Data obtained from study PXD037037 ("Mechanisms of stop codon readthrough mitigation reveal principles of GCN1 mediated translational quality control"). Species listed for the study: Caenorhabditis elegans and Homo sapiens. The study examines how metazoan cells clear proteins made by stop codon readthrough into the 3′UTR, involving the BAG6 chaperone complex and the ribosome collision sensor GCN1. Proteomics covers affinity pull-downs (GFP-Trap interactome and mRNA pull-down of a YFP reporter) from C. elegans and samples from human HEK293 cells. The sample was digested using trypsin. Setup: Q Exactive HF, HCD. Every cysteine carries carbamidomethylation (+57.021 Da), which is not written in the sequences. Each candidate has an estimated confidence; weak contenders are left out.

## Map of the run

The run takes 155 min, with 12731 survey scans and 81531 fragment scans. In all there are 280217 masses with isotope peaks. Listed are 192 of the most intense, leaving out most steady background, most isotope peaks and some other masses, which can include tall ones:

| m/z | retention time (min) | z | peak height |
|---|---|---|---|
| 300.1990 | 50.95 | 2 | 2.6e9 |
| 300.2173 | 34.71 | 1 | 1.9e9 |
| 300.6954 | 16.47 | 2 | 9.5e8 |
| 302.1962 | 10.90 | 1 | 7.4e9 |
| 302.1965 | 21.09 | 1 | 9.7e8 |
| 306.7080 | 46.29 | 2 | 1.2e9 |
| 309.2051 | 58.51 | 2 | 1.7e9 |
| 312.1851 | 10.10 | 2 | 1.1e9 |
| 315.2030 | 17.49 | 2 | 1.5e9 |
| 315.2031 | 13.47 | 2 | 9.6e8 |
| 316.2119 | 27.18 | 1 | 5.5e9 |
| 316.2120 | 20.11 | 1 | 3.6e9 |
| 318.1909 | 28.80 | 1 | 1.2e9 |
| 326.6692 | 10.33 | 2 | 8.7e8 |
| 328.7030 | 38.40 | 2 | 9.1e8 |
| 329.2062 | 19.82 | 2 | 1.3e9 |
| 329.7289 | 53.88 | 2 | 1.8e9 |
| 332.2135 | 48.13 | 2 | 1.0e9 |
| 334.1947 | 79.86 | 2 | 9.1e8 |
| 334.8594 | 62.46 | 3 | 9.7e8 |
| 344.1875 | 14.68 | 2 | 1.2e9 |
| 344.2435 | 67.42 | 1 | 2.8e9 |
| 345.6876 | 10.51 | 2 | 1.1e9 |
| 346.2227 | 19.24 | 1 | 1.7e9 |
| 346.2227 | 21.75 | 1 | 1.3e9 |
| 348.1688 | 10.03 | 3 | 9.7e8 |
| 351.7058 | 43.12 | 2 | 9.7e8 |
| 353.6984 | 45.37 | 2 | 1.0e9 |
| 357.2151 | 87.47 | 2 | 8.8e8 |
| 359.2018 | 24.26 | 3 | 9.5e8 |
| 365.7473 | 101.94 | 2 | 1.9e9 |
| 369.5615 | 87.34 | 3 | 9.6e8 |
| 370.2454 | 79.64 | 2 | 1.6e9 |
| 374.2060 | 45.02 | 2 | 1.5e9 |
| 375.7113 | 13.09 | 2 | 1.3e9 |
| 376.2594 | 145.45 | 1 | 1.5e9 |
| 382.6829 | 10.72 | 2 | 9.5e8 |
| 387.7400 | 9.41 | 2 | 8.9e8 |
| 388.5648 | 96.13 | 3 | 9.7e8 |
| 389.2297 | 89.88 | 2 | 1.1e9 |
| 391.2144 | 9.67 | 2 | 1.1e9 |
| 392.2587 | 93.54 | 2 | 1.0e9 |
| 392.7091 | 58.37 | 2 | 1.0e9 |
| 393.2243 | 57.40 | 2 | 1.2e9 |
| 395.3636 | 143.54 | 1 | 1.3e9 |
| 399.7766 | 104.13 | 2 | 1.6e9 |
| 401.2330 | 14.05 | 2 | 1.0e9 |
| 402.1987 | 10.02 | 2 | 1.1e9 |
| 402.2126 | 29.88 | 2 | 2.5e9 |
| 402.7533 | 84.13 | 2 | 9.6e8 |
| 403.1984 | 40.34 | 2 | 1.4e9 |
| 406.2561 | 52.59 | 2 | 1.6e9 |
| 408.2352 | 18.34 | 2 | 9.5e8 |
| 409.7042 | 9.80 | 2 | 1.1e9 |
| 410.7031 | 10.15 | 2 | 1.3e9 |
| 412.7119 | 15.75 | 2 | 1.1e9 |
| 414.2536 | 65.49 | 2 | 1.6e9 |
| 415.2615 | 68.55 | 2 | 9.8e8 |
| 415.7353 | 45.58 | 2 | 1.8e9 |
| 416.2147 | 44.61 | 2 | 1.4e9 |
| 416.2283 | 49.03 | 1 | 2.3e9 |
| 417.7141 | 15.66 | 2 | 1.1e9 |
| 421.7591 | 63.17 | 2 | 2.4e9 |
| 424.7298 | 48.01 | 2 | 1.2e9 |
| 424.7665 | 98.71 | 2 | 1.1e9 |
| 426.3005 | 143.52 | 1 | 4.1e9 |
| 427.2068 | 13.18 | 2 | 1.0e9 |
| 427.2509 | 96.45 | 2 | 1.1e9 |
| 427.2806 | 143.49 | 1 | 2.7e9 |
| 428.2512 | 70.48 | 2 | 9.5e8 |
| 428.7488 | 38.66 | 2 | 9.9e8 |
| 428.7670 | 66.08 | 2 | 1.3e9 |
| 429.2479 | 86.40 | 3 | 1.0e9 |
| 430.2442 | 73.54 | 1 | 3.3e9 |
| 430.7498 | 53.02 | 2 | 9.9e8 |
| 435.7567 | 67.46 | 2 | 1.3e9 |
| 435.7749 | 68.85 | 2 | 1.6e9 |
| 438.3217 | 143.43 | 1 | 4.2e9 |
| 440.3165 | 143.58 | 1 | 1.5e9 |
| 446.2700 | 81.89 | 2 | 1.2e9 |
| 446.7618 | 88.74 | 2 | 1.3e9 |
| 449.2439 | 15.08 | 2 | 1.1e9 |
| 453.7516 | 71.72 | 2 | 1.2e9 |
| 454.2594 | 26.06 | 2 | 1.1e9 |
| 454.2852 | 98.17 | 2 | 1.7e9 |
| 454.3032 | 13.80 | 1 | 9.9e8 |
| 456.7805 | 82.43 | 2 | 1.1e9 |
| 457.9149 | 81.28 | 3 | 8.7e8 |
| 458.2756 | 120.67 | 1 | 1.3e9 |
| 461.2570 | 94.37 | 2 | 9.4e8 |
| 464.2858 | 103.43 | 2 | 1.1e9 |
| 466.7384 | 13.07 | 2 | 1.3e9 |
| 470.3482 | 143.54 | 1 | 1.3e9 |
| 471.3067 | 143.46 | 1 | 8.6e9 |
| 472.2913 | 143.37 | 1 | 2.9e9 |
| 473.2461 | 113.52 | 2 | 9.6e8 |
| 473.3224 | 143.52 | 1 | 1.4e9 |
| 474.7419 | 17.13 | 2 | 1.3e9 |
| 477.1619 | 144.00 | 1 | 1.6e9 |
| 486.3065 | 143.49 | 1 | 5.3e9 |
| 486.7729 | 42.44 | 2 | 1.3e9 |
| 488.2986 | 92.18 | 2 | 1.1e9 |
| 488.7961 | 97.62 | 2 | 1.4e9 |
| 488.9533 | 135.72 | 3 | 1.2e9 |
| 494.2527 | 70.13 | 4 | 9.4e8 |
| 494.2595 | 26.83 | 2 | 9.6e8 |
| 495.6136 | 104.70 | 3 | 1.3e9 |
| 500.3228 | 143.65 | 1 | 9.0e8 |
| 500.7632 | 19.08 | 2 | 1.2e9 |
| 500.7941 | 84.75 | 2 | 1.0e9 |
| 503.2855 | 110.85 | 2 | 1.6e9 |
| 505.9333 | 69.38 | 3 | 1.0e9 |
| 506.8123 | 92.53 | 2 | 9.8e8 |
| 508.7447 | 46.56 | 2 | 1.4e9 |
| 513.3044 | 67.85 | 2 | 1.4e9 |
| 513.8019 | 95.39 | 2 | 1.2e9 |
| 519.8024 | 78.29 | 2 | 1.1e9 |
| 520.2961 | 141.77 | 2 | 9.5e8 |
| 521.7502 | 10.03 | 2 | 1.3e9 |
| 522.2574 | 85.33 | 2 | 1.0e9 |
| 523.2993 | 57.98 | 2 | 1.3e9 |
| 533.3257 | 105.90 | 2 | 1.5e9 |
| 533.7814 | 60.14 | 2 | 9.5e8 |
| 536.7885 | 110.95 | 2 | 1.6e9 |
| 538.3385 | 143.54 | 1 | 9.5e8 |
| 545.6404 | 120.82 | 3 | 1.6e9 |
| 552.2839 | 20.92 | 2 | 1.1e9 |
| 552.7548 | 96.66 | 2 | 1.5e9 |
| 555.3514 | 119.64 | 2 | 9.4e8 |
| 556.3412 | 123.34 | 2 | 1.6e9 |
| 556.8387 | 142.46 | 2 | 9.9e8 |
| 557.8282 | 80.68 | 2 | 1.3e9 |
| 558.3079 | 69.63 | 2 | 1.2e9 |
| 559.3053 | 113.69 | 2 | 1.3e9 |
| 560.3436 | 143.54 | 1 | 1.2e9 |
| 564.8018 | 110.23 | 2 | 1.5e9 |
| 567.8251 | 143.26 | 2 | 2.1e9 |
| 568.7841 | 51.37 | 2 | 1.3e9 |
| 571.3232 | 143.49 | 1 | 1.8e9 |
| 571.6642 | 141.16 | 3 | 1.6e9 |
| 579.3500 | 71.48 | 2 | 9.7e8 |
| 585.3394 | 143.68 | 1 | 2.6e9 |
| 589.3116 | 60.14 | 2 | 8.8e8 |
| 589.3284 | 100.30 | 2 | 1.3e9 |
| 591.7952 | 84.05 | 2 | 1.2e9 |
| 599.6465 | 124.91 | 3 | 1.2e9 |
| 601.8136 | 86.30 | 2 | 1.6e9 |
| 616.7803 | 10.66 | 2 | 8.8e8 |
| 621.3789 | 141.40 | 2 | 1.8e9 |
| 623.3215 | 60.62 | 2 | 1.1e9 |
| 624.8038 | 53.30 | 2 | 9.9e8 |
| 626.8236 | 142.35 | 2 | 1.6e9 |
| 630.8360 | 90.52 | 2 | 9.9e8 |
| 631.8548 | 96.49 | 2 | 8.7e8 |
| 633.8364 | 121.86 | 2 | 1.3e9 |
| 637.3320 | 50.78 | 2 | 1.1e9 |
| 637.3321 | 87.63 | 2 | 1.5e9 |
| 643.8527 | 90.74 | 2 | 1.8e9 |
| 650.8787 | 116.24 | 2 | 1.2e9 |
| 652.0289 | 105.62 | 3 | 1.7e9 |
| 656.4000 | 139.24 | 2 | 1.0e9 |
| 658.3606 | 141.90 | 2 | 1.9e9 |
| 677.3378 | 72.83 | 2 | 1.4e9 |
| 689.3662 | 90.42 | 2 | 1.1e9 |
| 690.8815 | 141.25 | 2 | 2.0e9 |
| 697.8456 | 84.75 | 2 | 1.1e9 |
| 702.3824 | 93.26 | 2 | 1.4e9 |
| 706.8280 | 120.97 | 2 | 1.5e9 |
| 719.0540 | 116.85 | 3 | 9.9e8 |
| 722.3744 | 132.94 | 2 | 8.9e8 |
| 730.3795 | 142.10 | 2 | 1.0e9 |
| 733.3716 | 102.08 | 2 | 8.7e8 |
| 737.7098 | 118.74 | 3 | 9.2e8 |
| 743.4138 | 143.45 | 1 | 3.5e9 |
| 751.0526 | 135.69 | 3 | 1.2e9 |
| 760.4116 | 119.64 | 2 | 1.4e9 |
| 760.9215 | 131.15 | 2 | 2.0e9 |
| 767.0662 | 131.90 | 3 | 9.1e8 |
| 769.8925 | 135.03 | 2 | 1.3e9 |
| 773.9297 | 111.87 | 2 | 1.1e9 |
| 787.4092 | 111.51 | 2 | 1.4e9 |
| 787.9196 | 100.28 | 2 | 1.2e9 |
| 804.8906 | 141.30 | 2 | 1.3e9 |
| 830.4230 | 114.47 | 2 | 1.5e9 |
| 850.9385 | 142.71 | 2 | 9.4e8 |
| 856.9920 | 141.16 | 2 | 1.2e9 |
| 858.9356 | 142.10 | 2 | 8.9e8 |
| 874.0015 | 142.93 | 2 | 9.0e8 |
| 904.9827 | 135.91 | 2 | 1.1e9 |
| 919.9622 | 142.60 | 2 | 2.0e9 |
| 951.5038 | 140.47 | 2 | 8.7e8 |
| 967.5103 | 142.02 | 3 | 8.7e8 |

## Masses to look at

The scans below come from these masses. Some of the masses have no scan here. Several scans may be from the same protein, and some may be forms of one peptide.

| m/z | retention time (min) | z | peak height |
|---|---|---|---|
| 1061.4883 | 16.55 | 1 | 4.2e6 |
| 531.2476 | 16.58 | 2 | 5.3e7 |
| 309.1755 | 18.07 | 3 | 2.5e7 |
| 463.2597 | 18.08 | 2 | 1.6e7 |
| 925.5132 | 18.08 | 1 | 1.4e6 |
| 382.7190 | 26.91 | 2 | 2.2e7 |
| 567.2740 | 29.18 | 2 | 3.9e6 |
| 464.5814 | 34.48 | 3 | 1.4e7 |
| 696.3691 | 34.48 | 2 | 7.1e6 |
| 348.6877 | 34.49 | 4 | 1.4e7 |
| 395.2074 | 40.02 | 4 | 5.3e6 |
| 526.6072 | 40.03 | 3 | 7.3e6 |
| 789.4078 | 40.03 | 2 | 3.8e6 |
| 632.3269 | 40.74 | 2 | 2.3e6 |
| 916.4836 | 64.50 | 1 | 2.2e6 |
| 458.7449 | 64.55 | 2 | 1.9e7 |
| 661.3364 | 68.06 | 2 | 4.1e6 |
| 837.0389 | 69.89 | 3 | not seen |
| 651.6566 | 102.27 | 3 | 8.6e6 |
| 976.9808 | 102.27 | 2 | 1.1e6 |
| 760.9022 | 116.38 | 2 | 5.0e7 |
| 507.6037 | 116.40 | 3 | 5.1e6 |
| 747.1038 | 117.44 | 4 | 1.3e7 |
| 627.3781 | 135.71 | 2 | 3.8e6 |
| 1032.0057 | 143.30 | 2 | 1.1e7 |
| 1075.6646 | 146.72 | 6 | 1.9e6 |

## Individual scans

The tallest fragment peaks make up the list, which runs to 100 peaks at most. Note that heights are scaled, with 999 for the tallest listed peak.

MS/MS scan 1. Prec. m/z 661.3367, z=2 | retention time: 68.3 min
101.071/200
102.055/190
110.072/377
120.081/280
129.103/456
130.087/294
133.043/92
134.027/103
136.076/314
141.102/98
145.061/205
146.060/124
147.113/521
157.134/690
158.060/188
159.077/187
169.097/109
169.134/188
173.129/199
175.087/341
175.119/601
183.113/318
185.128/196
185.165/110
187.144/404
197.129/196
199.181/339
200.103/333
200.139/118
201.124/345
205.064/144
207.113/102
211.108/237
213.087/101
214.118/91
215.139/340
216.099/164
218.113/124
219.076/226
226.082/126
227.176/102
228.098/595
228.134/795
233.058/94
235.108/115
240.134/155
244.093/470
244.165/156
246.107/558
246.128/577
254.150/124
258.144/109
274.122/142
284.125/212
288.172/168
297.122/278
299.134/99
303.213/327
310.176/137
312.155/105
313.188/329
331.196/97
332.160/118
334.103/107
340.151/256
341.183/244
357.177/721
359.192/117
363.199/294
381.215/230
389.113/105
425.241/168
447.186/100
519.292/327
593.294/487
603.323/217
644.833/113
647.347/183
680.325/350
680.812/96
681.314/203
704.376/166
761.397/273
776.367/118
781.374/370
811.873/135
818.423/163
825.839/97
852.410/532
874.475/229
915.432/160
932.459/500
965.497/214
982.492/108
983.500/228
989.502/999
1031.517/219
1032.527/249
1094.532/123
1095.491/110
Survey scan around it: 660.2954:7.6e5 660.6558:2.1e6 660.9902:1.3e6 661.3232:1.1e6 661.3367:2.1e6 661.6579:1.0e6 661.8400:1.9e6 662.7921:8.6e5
First choice: INELATSPDAYK
Probability: 0.99
Assigned peaks: {"y1": 147.113, "y2": 310.176, "y3": 381.215, "y5": 593.294, "y6": 680.325, "y7": 781.374, "y8": 852.410, "y9": 965.497, "y10": 1094.532, "b2": 228.134, "b3": 357.177, "y1-H2O": 129.103, "y1-NH3": 130.087, "b2-NH3": 211.108, "b3-NH3": 340.151, "a2": 200.139, "internal PDA": 284.125, "internal PDAY": 447.186, "imm. E": 102.055, "imm. Y": 136.076}

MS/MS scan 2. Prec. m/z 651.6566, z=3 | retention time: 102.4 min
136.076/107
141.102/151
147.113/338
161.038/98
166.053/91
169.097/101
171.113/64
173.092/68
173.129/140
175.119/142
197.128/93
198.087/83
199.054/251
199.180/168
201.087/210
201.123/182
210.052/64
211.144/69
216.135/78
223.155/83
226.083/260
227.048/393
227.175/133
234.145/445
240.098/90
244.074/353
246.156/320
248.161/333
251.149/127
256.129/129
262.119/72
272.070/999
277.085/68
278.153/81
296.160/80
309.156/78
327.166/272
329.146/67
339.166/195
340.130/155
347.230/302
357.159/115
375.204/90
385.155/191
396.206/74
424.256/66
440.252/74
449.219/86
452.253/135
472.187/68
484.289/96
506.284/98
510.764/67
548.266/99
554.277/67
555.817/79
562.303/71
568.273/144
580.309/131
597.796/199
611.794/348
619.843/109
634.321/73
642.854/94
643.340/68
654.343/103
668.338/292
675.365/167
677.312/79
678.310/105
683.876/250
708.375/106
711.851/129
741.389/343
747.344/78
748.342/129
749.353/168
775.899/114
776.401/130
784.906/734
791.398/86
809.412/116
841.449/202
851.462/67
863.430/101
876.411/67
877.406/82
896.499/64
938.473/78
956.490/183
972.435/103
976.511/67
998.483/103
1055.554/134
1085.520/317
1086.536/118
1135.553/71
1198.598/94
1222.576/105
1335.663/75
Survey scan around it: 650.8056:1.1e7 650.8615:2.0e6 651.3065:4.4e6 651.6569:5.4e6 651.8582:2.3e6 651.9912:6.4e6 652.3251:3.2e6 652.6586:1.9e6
First choice: CQ(-17.03)LSDQQVREELHISK
Probability: 0.90
Assigned peaks: {"y1": 147.113, "y2": 234.145, "y3": 347.230, "y4": 484.289, "y8++": 506.284, "y9++": 555.817, "y10++": 619.843, "y11++": 683.876, "y12++": 741.389, "y13++": 784.906, "y14++": 841.449, "b2": 272.070, "b3": 385.155, "b4": 472.187, "y2-H2O": 216.135, "y11-NH3++": 675.365, "y13-H2O++": 775.899, "a2": 244.074, "a3": 357.159, "y13-H2O++ iso1": 776.401}

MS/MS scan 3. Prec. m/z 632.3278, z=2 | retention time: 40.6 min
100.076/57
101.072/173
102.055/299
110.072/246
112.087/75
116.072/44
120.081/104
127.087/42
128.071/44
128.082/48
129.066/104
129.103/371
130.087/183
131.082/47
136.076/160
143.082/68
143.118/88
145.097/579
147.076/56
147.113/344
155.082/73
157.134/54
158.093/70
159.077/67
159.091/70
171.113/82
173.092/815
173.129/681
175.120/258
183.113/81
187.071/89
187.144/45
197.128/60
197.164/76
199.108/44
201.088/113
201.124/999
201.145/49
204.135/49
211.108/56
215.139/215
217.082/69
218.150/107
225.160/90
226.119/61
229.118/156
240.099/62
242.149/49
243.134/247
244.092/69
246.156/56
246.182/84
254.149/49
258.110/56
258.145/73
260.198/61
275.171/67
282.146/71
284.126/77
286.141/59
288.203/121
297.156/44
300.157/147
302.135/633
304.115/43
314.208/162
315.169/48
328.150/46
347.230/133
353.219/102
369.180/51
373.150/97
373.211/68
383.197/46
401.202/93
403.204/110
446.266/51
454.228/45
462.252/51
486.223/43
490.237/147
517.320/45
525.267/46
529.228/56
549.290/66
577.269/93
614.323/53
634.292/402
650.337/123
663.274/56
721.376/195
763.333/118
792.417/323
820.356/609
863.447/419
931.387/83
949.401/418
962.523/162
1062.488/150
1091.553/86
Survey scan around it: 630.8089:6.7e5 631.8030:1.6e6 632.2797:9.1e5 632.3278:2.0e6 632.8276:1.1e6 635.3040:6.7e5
First choice: TAEVAAATSDTVK
Probability: 0.99
Assigned peaks: {"y1": 147.113, "y2": 246.182, "y3": 347.230, "y4": 462.252, "y5": 549.290, "y6": 650.337, "y7": 721.376, "y8": 792.417, "y9": 863.447, "y10": 962.523, "y11": 1091.553, "b2": 173.092, "b3": 302.135, "b4": 401.202, "b7": 614.323, "y1-H2O": 129.103, "y1-NH3": 130.087, "b2-H2O": 155.082, "b3-H2O": 284.126, "b4-H2O": 383.197, "b5-H2O": 454.228, "b6-H2O": 525.267, "a2": 145.097, "a4": 373.211, "internal VAA": 242.149, "internal AEV-H2O": 282.146, "internal AEV": 300.157, "internal TSD": 304.115, "internal AAAT": 315.169, "imm. E": 102.055}
Probable co-eluting peptide: SLLEGEGSSGGGGR, 2+, precursor 631.80. Ions: y1 175.120, b2 201.124, b3 314.208, y5 403.204, y6 490.237, y7 577.269, y8 634.292, y9 763.333, y10 820.356, y11 949.401, y12 1062.488

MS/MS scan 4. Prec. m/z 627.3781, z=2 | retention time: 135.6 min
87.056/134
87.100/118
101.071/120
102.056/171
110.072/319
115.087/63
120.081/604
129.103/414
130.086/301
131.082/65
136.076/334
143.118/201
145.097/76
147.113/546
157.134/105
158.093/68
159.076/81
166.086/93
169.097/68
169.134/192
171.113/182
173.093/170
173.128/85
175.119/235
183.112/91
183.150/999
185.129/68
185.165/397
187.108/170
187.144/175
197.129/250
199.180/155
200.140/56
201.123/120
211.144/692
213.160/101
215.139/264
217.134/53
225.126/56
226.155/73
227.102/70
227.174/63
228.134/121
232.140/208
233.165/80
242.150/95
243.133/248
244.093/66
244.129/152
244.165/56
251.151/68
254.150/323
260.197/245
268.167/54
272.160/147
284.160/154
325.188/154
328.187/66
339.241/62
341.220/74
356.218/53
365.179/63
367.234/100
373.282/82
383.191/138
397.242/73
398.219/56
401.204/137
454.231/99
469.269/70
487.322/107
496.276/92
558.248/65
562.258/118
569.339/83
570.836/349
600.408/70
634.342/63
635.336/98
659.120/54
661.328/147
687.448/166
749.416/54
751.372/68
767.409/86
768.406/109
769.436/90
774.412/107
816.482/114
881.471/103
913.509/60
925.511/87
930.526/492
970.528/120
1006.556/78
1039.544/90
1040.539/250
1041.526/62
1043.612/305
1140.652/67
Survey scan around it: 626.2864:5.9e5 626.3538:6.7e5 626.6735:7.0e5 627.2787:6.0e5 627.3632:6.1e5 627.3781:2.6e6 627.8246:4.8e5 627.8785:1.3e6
First choice: LPLNESLNLLK
Probability: 0.99
Assigned peaks: {"y1": 147.113, "y2": 260.197, "y3": 373.282, "y4": 487.322, "y5": 600.408, "y7": 816.482, "y8": 930.526, "y9": 1043.612, "y10": 1140.652, "y10++": 570.836, "b2": 211.144, "b8": 881.471, "y1-H2O": 129.103, "y1-NH3": 130.086, "y8-NH3": 913.509, "b7-H2O": 749.416, "a2": 183.150, "internal PLN": 325.188, "internal LNL": 341.220, "internal PLNE": 454.231, "imm. N": 87.056, "imm. E": 102.056}

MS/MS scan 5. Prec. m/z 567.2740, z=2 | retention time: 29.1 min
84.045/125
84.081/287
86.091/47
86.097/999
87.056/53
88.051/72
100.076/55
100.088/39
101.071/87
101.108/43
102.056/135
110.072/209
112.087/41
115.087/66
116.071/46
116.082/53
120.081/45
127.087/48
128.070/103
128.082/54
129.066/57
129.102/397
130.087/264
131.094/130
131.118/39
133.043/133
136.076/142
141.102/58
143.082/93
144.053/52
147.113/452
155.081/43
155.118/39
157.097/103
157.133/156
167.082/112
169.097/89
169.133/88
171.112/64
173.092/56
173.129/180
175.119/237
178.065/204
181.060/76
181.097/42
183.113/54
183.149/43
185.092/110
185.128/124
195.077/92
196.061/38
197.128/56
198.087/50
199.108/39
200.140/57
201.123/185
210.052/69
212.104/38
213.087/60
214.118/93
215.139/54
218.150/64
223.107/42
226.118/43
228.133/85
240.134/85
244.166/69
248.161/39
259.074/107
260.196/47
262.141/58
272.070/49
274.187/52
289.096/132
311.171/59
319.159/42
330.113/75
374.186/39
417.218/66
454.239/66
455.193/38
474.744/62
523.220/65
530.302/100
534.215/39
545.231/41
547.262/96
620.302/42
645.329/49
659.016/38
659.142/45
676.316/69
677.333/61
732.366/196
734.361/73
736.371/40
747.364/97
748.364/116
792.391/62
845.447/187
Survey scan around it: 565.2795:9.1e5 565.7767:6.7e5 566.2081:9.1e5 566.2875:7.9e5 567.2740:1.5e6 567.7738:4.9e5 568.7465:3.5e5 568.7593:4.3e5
First choice: CQLSDQQVR
Probability: 0.99
Assigned peaks: {"y1": 175.119, "y2": 274.187, "y4": 530.302, "y5": 645.329, "y6": 732.366, "y7": 845.447, "b2": 289.096, "b2-NH3": 272.070, "a1": 133.043, "a3": 374.186, "imm. Q-NH3": 84.045, "imm. L/I": 86.097, "imm. Q": 101.071, "imm. R-NH3": 112.087}

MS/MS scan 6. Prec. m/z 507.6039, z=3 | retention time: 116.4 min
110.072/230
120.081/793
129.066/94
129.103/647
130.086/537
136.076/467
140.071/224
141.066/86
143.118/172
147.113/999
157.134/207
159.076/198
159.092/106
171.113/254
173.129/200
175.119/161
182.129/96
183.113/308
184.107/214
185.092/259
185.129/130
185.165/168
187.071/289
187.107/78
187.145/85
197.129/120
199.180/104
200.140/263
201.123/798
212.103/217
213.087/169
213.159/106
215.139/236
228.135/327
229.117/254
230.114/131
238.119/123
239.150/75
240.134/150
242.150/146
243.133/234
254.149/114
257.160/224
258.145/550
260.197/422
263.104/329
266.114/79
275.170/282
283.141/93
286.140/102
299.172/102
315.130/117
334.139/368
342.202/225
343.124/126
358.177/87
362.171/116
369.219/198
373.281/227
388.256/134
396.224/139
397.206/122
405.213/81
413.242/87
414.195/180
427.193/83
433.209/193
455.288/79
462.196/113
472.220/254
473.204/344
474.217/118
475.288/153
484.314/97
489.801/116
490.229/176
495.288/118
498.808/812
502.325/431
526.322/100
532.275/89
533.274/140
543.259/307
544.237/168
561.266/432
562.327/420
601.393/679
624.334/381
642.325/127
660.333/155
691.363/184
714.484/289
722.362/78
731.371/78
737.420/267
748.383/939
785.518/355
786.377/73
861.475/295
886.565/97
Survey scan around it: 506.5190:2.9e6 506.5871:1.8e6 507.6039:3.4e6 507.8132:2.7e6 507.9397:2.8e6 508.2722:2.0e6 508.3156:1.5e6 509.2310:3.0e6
First choice: QVFDAVLGESSLQK
Probability: 0.99
Assigned peaks: {"y1": 147.113, "y2": 275.170, "y3": 388.256, "y4": 475.288, "y6": 691.363, "y7": 748.383, "y8": 861.475, "b2": 228.135, "b4": 490.229, "b5": 561.266, "b6": 660.333, "y1-H2O": 129.103, "y1-NH3": 130.086, "y2-H2O": 257.160, "y2-NH3": 258.145, "b3-NH3": 358.177, "b4-H2O": 472.220, "b4-NH3": 473.204, "b5-H2O": 543.259, "b5-NH3": 544.237, "b6-H2O": 642.325, "a2": 200.140, "a5": 533.274, "internal DAV": 286.140, "internal FDA": 334.139, "internal VFD": 362.171, "internal VFDA": 433.209, "imm. F": 120.081}
Probable co-eluting peptide: QTALVELLK, 2+, precursor 507.81. Ions: b2 230.114, y2 260.197, y3 373.281, y4 502.325, y5 601.393, y7 785.518, y8 886.565

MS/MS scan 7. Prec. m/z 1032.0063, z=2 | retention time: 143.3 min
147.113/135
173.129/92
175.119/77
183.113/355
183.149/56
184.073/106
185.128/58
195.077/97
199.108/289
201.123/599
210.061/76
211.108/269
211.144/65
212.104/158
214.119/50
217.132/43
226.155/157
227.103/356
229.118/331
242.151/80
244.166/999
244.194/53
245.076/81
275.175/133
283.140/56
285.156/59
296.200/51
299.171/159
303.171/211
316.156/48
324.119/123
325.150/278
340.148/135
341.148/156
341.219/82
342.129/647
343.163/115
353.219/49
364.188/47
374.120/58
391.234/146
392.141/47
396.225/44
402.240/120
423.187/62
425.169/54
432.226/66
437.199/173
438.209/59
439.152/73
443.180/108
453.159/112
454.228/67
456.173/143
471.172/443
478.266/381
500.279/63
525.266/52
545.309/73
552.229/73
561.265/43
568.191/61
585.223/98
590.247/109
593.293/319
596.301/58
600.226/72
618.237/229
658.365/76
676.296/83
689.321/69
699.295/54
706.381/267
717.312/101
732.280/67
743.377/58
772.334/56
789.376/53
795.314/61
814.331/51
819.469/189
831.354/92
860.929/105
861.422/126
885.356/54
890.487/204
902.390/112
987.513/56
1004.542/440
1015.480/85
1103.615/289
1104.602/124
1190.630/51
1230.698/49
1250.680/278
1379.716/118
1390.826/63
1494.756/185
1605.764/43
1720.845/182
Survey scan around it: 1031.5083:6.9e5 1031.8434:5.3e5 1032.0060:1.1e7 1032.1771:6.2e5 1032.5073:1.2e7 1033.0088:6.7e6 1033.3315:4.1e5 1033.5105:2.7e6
First choice: EVNPEDEFVNAIIDSFPK
Probability: 0.99
Assigned peaks: {"y1": 147.113, "y2": 244.166, "y3": 391.234, "y4": 478.266, "y5": 593.293, "y6": 706.381, "y7": 819.469, "y9": 1004.542, "y10": 1103.615, "y11": 1250.680, "y12": 1379.716, "y13": 1494.756, "y15": 1720.845, "y15++": 860.929, "b2": 229.118, "b3": 343.163, "y2-H2O": 226.155, "y9-NH3": 987.513, "b2-H2O": 211.108, "b3-H2O": 325.150, "b4-NH3": 423.187, "b5-NH3": 552.229, "b7-H2O": 795.314, "a2": 201.123, "internal AI": 185.128, "internal PE-CO": 199.108, "internal NP": 212.104, "internal VN": 214.119, "internal PE": 227.103, "internal ED": 245.076, "internal VNA": 285.156, "internal NAI": 299.171, "internal PED-H2O": 324.119, "internal NPE": 341.148, "internal PED": 342.129, "internal EDE": 374.120, "internal FVNA": 432.226, "internal NPED": 456.173, "internal PEDE": 471.172, "internal PEDEF": 618.237, "internal PEDEFV": 717.312}

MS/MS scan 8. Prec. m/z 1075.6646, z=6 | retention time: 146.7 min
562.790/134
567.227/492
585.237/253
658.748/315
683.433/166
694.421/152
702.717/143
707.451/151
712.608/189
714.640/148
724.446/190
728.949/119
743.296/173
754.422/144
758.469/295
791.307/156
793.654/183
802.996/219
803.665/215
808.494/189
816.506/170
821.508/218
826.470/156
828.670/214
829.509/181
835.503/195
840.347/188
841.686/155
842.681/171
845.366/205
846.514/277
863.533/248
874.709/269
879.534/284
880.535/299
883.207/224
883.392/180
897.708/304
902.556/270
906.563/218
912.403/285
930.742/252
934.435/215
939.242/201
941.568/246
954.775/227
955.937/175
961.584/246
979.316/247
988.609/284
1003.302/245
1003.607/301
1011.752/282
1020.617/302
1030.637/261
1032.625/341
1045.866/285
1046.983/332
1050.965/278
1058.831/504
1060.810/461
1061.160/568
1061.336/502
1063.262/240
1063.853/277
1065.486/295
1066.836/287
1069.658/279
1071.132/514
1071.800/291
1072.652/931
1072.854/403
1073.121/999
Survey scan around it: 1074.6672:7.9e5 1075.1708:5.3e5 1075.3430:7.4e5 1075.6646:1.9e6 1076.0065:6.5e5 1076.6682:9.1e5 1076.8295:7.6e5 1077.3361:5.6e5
First choice: none found

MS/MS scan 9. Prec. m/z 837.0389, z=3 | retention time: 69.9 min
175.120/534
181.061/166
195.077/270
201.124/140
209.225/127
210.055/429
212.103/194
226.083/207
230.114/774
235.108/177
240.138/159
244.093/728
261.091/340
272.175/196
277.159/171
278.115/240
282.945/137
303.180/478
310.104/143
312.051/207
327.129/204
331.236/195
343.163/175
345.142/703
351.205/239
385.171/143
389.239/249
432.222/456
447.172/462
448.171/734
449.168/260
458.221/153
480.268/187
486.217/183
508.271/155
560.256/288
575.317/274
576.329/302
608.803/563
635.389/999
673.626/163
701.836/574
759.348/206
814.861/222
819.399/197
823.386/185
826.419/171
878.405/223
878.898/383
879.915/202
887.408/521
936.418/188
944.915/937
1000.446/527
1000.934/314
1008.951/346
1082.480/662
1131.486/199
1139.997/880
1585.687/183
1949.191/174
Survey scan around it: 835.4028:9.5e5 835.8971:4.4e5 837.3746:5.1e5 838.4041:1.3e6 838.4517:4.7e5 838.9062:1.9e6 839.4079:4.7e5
First choice: TQDFQDQQDADIERAEADEQR selected as M+1
Probability: 0.99
Assigned peaks: {"y1": 175.120, "y2": 303.180, "y3": 432.222, "y10++": 608.803, "y12++": 701.836, "y13++": 759.348, "y15++": 887.408, "y16++": 944.915, "y17++": 1008.951, "y18++": 1082.480, "y19++": 1139.997, "b2": 230.114, "b3": 345.142, "y14-NH3++": 814.861, "y15-H2O++": 878.405, "y15-NH3++": 878.898, "y19-NH3++": 1131.486, "b2-H2O": 212.103, "b3-H2O": 327.129, "internal QD": 244.093}

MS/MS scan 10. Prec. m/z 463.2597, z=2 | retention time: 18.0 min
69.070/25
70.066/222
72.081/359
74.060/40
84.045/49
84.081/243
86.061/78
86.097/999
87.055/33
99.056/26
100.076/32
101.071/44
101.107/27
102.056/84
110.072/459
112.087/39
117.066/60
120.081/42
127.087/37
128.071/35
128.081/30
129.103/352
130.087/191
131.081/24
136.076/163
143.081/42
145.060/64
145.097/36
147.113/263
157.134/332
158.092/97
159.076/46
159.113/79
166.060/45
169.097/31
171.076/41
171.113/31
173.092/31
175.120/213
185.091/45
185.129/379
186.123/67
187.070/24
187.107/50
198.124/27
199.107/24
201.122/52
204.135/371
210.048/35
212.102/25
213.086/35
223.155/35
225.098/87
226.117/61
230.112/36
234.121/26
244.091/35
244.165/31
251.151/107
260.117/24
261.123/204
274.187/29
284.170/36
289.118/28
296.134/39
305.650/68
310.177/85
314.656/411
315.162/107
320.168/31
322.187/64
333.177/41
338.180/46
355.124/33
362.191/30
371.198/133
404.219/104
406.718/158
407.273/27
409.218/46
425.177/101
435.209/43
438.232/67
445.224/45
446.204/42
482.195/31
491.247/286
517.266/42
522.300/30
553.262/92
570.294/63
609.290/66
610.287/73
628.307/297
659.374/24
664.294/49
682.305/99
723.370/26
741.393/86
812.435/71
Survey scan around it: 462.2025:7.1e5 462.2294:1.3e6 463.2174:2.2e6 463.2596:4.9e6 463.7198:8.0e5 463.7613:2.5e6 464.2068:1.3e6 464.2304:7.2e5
First choice: IAIHSAEGK
Probability: 0.99
Assigned peaks: {"y1": 147.113, "y2": 204.135, "y3": 333.177, "y4": 404.219, "y5": 491.247, "y6": 628.307, "y6++": 314.656, "y7": 741.393, "y7++": 371.198, "y8": 812.435, "y8++": 406.718, "b2": 185.129, "b5": 522.300, "y1-H2O": 129.103, "y1-NH3": 130.087, "y2-H2O": 186.123, "y2-NH3": 187.107, "y6-H2O++": 305.650, "y7-H2O++": 362.191, "a2": 157.134, "internal SA-CO": 131.081, "internal SA": 159.076, "internal EG": 187.070, "internal IH-CO": 223.155, "internal HS": 225.098, "internal IH": 251.151, "internal HSA": 296.134, "internal AIH": 322.187, "internal IHS": 338.180, "internal AIHS": 409.218, "internal HSAE": 425.177, "imm. E-H2O": 84.045, "imm. K-NH3": 84.081, "imm. L/I": 86.097, "imm. K": 101.107, "imm. E": 102.056, "imm. H": 110.072}

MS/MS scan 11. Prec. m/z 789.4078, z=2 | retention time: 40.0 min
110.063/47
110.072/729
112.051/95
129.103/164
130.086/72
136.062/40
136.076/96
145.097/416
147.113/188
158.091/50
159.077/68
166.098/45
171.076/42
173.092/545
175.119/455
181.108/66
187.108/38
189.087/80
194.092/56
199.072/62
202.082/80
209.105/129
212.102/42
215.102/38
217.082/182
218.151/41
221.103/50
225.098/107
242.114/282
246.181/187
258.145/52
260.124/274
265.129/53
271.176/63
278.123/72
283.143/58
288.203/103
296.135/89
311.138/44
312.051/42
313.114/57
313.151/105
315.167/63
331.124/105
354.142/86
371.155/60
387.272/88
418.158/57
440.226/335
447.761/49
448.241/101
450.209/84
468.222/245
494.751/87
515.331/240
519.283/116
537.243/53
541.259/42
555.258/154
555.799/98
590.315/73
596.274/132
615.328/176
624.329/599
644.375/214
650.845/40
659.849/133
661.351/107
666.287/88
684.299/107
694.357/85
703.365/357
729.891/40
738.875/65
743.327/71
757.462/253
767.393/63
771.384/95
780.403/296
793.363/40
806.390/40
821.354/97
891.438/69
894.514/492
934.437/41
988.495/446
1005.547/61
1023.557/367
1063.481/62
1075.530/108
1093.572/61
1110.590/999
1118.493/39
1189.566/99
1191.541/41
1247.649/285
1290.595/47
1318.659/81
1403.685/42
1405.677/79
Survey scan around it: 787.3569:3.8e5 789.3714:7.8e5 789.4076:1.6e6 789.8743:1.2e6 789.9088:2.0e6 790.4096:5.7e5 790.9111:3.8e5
First choice: TASAHSEHLEQVIR
Probability: 0.99
Assigned peaks: {"y1": 175.119, "y2": 288.203, "y3": 387.272, "y4": 515.331, "y5": 644.375, "y6": 757.462, "y7": 894.514, "y7++": 447.761, "y8": 1023.557, "y9": 1110.590, "y9++": 555.799, "y10": 1247.649, "y10++": 624.329, "y11++": 659.849, "y12++": 703.365, "y13++": 738.875, "b2": 173.092, "b3": 260.124, "b5": 468.222, "b6": 555.258, "b7": 684.299, "b8": 821.354, "b9": 934.437, "b10": 1063.481, "b11": 1191.541, "b11++": 596.274, "b12": 1290.595, "b13": 1403.685, "y1-NH3": 158.091, "y2-NH3": 271.176, "y8-H2O": 1005.547, "y9-NH3": 1093.572, "y10-H2O++": 615.328, "y11-H2O++": 650.845, "y12-H2O++": 694.357, "b3-H2O": 242.114, "b4-H2O": 313.151, "b5-H2O": 450.209, "b6-H2O": 537.243, "b7-H2O": 666.287, "a2": 145.097, "a5": 440.226, "a8": 793.363, "p-H2O++": 780.403, "internal AS": 159.077, "internal AH-CO": 181.108, "internal SE-CO": 189.087, "internal SE-H2O": 199.072, "internal AH": 209.105, "internal SE": 217.082, "internal HS": 225.098, "internal SAH-H2O": 278.123, "internal SAH": 296.135, "internal HSE": 354.142, "imm. H": 110.072}
Probable co-eluting peptide: TASENSPTEAAASDVK, 2+, precursor 789.37. Ions: y1 147.113, y2 246.181, y4 448.241, y6 590.315, y7 661.351, y9 891.438, y10 988.495, y11 1075.530, y12 1189.566

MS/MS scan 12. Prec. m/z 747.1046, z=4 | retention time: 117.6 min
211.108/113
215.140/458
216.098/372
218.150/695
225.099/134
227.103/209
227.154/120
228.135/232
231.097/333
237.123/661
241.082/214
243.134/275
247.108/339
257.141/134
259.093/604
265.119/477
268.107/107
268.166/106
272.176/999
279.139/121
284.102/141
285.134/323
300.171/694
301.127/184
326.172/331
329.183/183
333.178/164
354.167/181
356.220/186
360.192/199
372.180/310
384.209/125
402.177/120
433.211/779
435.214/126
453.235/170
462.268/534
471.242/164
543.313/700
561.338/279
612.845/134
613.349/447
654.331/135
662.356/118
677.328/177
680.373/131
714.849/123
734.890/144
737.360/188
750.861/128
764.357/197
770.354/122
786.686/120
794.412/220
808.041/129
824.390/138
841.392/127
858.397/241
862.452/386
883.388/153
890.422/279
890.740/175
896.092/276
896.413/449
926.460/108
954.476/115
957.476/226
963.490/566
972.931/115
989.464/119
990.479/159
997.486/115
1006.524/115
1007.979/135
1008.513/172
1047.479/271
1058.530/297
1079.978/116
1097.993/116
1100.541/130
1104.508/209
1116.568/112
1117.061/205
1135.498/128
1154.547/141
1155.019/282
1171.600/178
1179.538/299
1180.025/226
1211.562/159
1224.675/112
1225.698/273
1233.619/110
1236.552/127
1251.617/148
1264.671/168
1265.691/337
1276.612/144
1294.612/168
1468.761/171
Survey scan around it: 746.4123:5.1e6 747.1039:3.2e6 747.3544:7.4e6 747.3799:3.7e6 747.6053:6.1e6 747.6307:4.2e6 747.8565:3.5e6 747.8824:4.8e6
First choice: none found

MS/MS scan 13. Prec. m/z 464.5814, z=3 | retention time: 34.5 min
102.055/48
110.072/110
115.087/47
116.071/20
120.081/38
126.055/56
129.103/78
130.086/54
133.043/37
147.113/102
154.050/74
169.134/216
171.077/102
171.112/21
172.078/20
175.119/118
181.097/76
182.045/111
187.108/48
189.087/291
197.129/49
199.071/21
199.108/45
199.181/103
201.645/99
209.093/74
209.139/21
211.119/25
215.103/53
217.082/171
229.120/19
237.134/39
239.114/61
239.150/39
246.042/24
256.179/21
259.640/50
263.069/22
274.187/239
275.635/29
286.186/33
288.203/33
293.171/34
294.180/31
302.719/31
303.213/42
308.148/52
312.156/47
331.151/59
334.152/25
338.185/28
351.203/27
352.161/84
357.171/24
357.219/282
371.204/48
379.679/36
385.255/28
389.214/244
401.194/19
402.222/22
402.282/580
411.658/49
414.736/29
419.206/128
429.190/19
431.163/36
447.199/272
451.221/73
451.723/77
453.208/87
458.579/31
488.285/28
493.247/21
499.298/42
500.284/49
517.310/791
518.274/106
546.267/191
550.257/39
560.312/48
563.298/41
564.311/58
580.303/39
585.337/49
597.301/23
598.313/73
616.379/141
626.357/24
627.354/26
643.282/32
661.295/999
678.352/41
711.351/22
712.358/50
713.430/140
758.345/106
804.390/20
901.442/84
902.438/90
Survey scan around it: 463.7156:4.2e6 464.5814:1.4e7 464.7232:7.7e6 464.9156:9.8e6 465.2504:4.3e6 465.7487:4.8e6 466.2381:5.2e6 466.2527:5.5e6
First choice: EPTHVDPVDVRK
Probability: 0.99
Assigned peaks: {"y1": 147.113, "y2": 303.213, "y3": 402.282, "y3++": 201.645, "y4": 517.310, "y5": 616.379, "y6": 713.430, "y6++": 357.219, "y7++": 414.736, "y10+++": 389.214, "y1-H2O": 129.103, "y1-NH3": 130.086, "y2-NH3": 286.186, "y3-NH3": 385.255, "y4-H2O": 499.298, "y4-NH3": 500.284, "b2-H2O": 209.093, "b4-H2O": 447.199, "b5-H2O": 546.267, "b6-H2O": 661.295, "b6-H2O++": 331.151, "b7-H2O": 758.345, "b7-H2O++": 379.679, "a1": 102.055, "a2": 199.108, "p-H2O+++": 458.579, "internal PV-CO": 169.134, "internal VD-CO": 187.108, "internal PV": 197.129, "internal HV-CO": 209.139, "internal TH-CO": 211.119, "internal VD": 215.103, "internal HV": 237.134, "internal TH": 239.114, "internal VR": 256.179, "internal VDP": 312.156, "internal THV": 338.185, "internal HVD": 352.161, "internal DVR": 371.204, "internal THVD": 453.208, "imm. H": 110.072}

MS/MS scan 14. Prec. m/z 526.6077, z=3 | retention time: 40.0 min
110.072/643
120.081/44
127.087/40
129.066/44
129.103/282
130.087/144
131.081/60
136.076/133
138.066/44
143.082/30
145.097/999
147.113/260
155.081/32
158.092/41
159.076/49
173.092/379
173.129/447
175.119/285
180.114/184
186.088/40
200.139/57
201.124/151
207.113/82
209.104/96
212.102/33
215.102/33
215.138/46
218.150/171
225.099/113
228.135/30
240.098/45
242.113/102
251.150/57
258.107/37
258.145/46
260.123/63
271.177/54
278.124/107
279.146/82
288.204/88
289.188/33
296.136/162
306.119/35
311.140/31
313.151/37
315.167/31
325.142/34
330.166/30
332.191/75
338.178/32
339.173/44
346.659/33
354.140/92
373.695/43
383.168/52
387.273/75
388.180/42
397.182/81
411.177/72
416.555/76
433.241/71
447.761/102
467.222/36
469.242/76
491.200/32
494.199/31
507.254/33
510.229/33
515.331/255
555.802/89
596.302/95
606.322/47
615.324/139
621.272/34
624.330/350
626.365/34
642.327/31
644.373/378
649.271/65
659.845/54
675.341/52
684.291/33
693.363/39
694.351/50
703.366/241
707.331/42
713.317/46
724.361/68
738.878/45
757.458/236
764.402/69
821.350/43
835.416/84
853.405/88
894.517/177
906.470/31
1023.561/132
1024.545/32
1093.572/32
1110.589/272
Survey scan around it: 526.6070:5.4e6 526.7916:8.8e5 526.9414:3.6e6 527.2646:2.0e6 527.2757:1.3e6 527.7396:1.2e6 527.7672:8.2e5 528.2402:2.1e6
The same neutral mass as scan 11, in a different charge state and at about the same time. Recurring here: scan 11's y7++, y8, y9, y9++, y10++, y11++, y12++ and y13++.
First choice: TASAHSEHLEQVIR
Probability: 0.99
Assigned peaks: {"y1": 175.119, "y2": 288.204, "y3": 387.273, "y4": 515.331, "y5": 644.373, "y6": 757.458, "y7": 894.517, "y7++": 447.761, "y8": 1023.561, "y9": 1110.589, "y9++": 555.802, "y10++": 624.330, "y11++": 659.845, "y12++": 703.366, "y12+++": 469.242, "y13++": 738.878, "b2": 173.092, "b3": 260.123, "b7": 684.291, "b8": 821.350, "b8++": 411.177, "y1-NH3": 158.092, "y2-NH3": 271.177, "y5-H2O": 626.365, "y9-NH3": 1093.572, "y10-H2O++": 615.324, "y12-H2O++": 694.351, "b2-H2O": 155.081, "b3-H2O": 242.113, "b4-H2O": 313.151, "a2": 145.097, "internal AS-CO": 131.081, "internal AS": 159.076, "internal QV-CO": 200.139, "internal AH": 209.104, "internal HS": 225.099, "internal QV": 228.135, "internal EQ-H2O": 240.098, "internal HL": 251.150, "internal EQ": 258.107, "internal SAH-H2O": 278.124, "internal SAH": 296.136, "internal HSE": 354.140, "internal SAHS": 383.168, "internal SEHL": 467.222, "internal HSEH": 491.200, "imm. H": 110.072}

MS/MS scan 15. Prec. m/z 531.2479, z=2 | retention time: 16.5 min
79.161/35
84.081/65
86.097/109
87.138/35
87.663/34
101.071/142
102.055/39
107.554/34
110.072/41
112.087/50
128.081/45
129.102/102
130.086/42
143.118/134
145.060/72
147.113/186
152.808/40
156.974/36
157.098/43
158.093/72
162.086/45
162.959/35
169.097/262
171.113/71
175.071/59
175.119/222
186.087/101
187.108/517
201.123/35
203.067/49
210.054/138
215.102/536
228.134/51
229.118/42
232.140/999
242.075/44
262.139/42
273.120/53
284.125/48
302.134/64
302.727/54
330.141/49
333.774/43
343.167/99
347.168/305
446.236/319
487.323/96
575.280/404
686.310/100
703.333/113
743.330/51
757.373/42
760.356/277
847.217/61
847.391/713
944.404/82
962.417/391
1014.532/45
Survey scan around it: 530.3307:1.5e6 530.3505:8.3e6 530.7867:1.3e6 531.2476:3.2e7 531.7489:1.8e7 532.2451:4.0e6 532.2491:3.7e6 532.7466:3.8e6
First choice: VDSGQEVDGR
Probability: 0.99
Assigned peaks: {"y1": 175.119, "y2": 232.140, "y3": 347.168, "y4": 446.236, "y5": 575.280, "y6": 703.333, "y7": 760.356, "y8": 847.391, "y9": 962.417, "b2": 215.102, "b3": 302.134, "y1-NH3": 158.093, "y3-NH3": 330.141, "y6-NH3": 686.310, "y6-H2O++": 343.167, "y7-NH3": 743.330, "y9-H2O": 944.404, "b3-H2O": 284.125, "a2": 187.108, "internal SG": 145.060, "internal DS-CO": 175.071, "internal GQ": 186.087, "internal EV-CO": 201.123, "internal DS": 203.067, "internal EV": 229.118, "internal SGQ": 273.120, "imm. Q": 101.071, "imm. E": 102.055, "imm. R-NH3": 112.087}

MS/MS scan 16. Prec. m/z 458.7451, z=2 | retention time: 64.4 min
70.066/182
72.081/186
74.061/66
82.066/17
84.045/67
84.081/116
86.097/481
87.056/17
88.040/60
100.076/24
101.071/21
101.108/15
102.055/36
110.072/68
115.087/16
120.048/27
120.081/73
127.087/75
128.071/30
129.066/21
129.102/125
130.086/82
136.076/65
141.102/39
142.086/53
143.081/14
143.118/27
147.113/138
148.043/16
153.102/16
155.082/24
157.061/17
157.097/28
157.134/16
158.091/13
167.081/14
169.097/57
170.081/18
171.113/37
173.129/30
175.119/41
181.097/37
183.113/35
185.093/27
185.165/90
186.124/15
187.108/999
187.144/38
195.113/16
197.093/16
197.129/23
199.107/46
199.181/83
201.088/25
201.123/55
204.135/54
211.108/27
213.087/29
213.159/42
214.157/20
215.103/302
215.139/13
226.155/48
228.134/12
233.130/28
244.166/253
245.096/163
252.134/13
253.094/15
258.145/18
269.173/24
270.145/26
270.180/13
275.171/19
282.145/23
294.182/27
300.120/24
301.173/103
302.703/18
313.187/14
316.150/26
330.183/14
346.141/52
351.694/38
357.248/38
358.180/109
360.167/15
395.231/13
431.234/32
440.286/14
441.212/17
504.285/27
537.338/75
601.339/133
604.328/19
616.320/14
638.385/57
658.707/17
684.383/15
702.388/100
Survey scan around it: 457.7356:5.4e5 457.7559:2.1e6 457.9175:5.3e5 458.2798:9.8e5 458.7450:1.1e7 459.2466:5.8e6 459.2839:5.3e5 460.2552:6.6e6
First choice: DVTPM(+15.99)IPK
Probability: 0.98
Assigned peaks: {"y1": 147.113, "y2": 244.166, "y3": 357.248, "y4": 504.285, "y5": 601.339, "y5++": 301.173, "y6": 702.388, "y6++": 351.694, "b2": 215.103, "b3": 316.150, "y1-H2O": 129.102, "y1-NH3": 130.086, "y2-H2O": 226.155, "y4-CH4SO": 440.286, "y5-CH4SO": 537.338, "y5-CH4SO++": 269.173, "y6-CH4SO": 638.385, "b2-H2O": 197.093, "a1": 88.040, "a2": 187.108, "internal TP-CO": 171.113, "internal VT-CO": 173.129, "internal TP-H2O": 181.097, "internal VT-H2O": 183.113, "internal TP": 199.107, "internal VT": 201.123, "internal PM(+15.99)": 245.096, "internal TPM(+15.99)": 346.141, "internal PM(+15.99)I": 358.180, "imm. P": 70.066, "imm. V": 72.081, "imm. T": 74.061, "imm. K-NH3": 84.081, "imm. L/I": 86.097, "imm. K": 101.108}

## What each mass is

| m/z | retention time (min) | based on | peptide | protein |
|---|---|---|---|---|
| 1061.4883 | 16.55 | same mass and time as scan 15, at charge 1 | VDSGQEVDGR | immt-1 |
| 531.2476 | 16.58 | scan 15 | VDSGQEVDGR | immt-1 |
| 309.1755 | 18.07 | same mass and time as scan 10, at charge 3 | IAIHSAEGK | immt-1 |
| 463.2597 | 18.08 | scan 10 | IAIHSAEGK | immt-1 |
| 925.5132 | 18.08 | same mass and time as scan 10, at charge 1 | IAIHSAEGK | immt-1 |
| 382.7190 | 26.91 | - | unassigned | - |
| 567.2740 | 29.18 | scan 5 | CQLSDQQVR | immt-1 |
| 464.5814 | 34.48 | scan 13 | EPTHVDPVDVRK | immt-1 |
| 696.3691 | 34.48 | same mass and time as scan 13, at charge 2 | EPTHVDPVDVRK | immt-1 |
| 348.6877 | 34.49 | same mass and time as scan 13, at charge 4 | EPTHVDPVDVRK | immt-1 |
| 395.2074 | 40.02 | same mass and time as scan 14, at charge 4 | TASAHSEHLEQVIR | immt-1 |
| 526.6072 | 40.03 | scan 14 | TASAHSEHLEQVIR | immt-1 |
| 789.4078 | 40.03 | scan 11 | TASAHSEHLEQVIR | immt-1 |
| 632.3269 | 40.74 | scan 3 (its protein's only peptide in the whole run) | TAEVAAATSDTVK | F13E6.1 (rests on one peptide) |
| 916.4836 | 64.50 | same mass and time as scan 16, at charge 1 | DVTPM(+15.99)IPK | immt-1 |
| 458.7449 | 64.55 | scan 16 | DVTPM(+15.99)IPK | immt-1 |
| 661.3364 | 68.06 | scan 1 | INELATSPDAYK | smc-3 |
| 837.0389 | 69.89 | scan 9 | TQDFQDQQDADIERAEADEQR selected as M+1 | Protein-tyrosine-phosphatase (Q9XWA6) |
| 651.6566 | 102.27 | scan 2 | CQ(-17.03)LSDQQVREELHISK | immt-1 |
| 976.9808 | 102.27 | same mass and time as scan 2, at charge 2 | CQ(-17.03)LSDQQVREELHISK | immt-1 |
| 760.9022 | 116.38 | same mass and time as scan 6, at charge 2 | QVFDAVLGESSLQK | immt-1 |
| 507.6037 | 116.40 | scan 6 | QVFDAVLGESSLQK | immt-1 |
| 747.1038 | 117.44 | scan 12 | unassigned | - |
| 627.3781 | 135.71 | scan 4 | LPLNESLNLLK | immt-1 |
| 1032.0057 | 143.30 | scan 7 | EVNPEDEFVNAIIDSFPK | immt-1 |
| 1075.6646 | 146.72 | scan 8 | unassigned | - |

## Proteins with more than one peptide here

- Scans 2, 4, 5, 6, 7, 10, 11, 13, 14, 15 and 16: 10 peptides of MICOS complex subunit MIC60-1 (immt-1, Q22505). These scans cover residues 80-93, 131-150, 169-177, 227-236, 347-362, 416-429 and 514-542 of its 679 residues.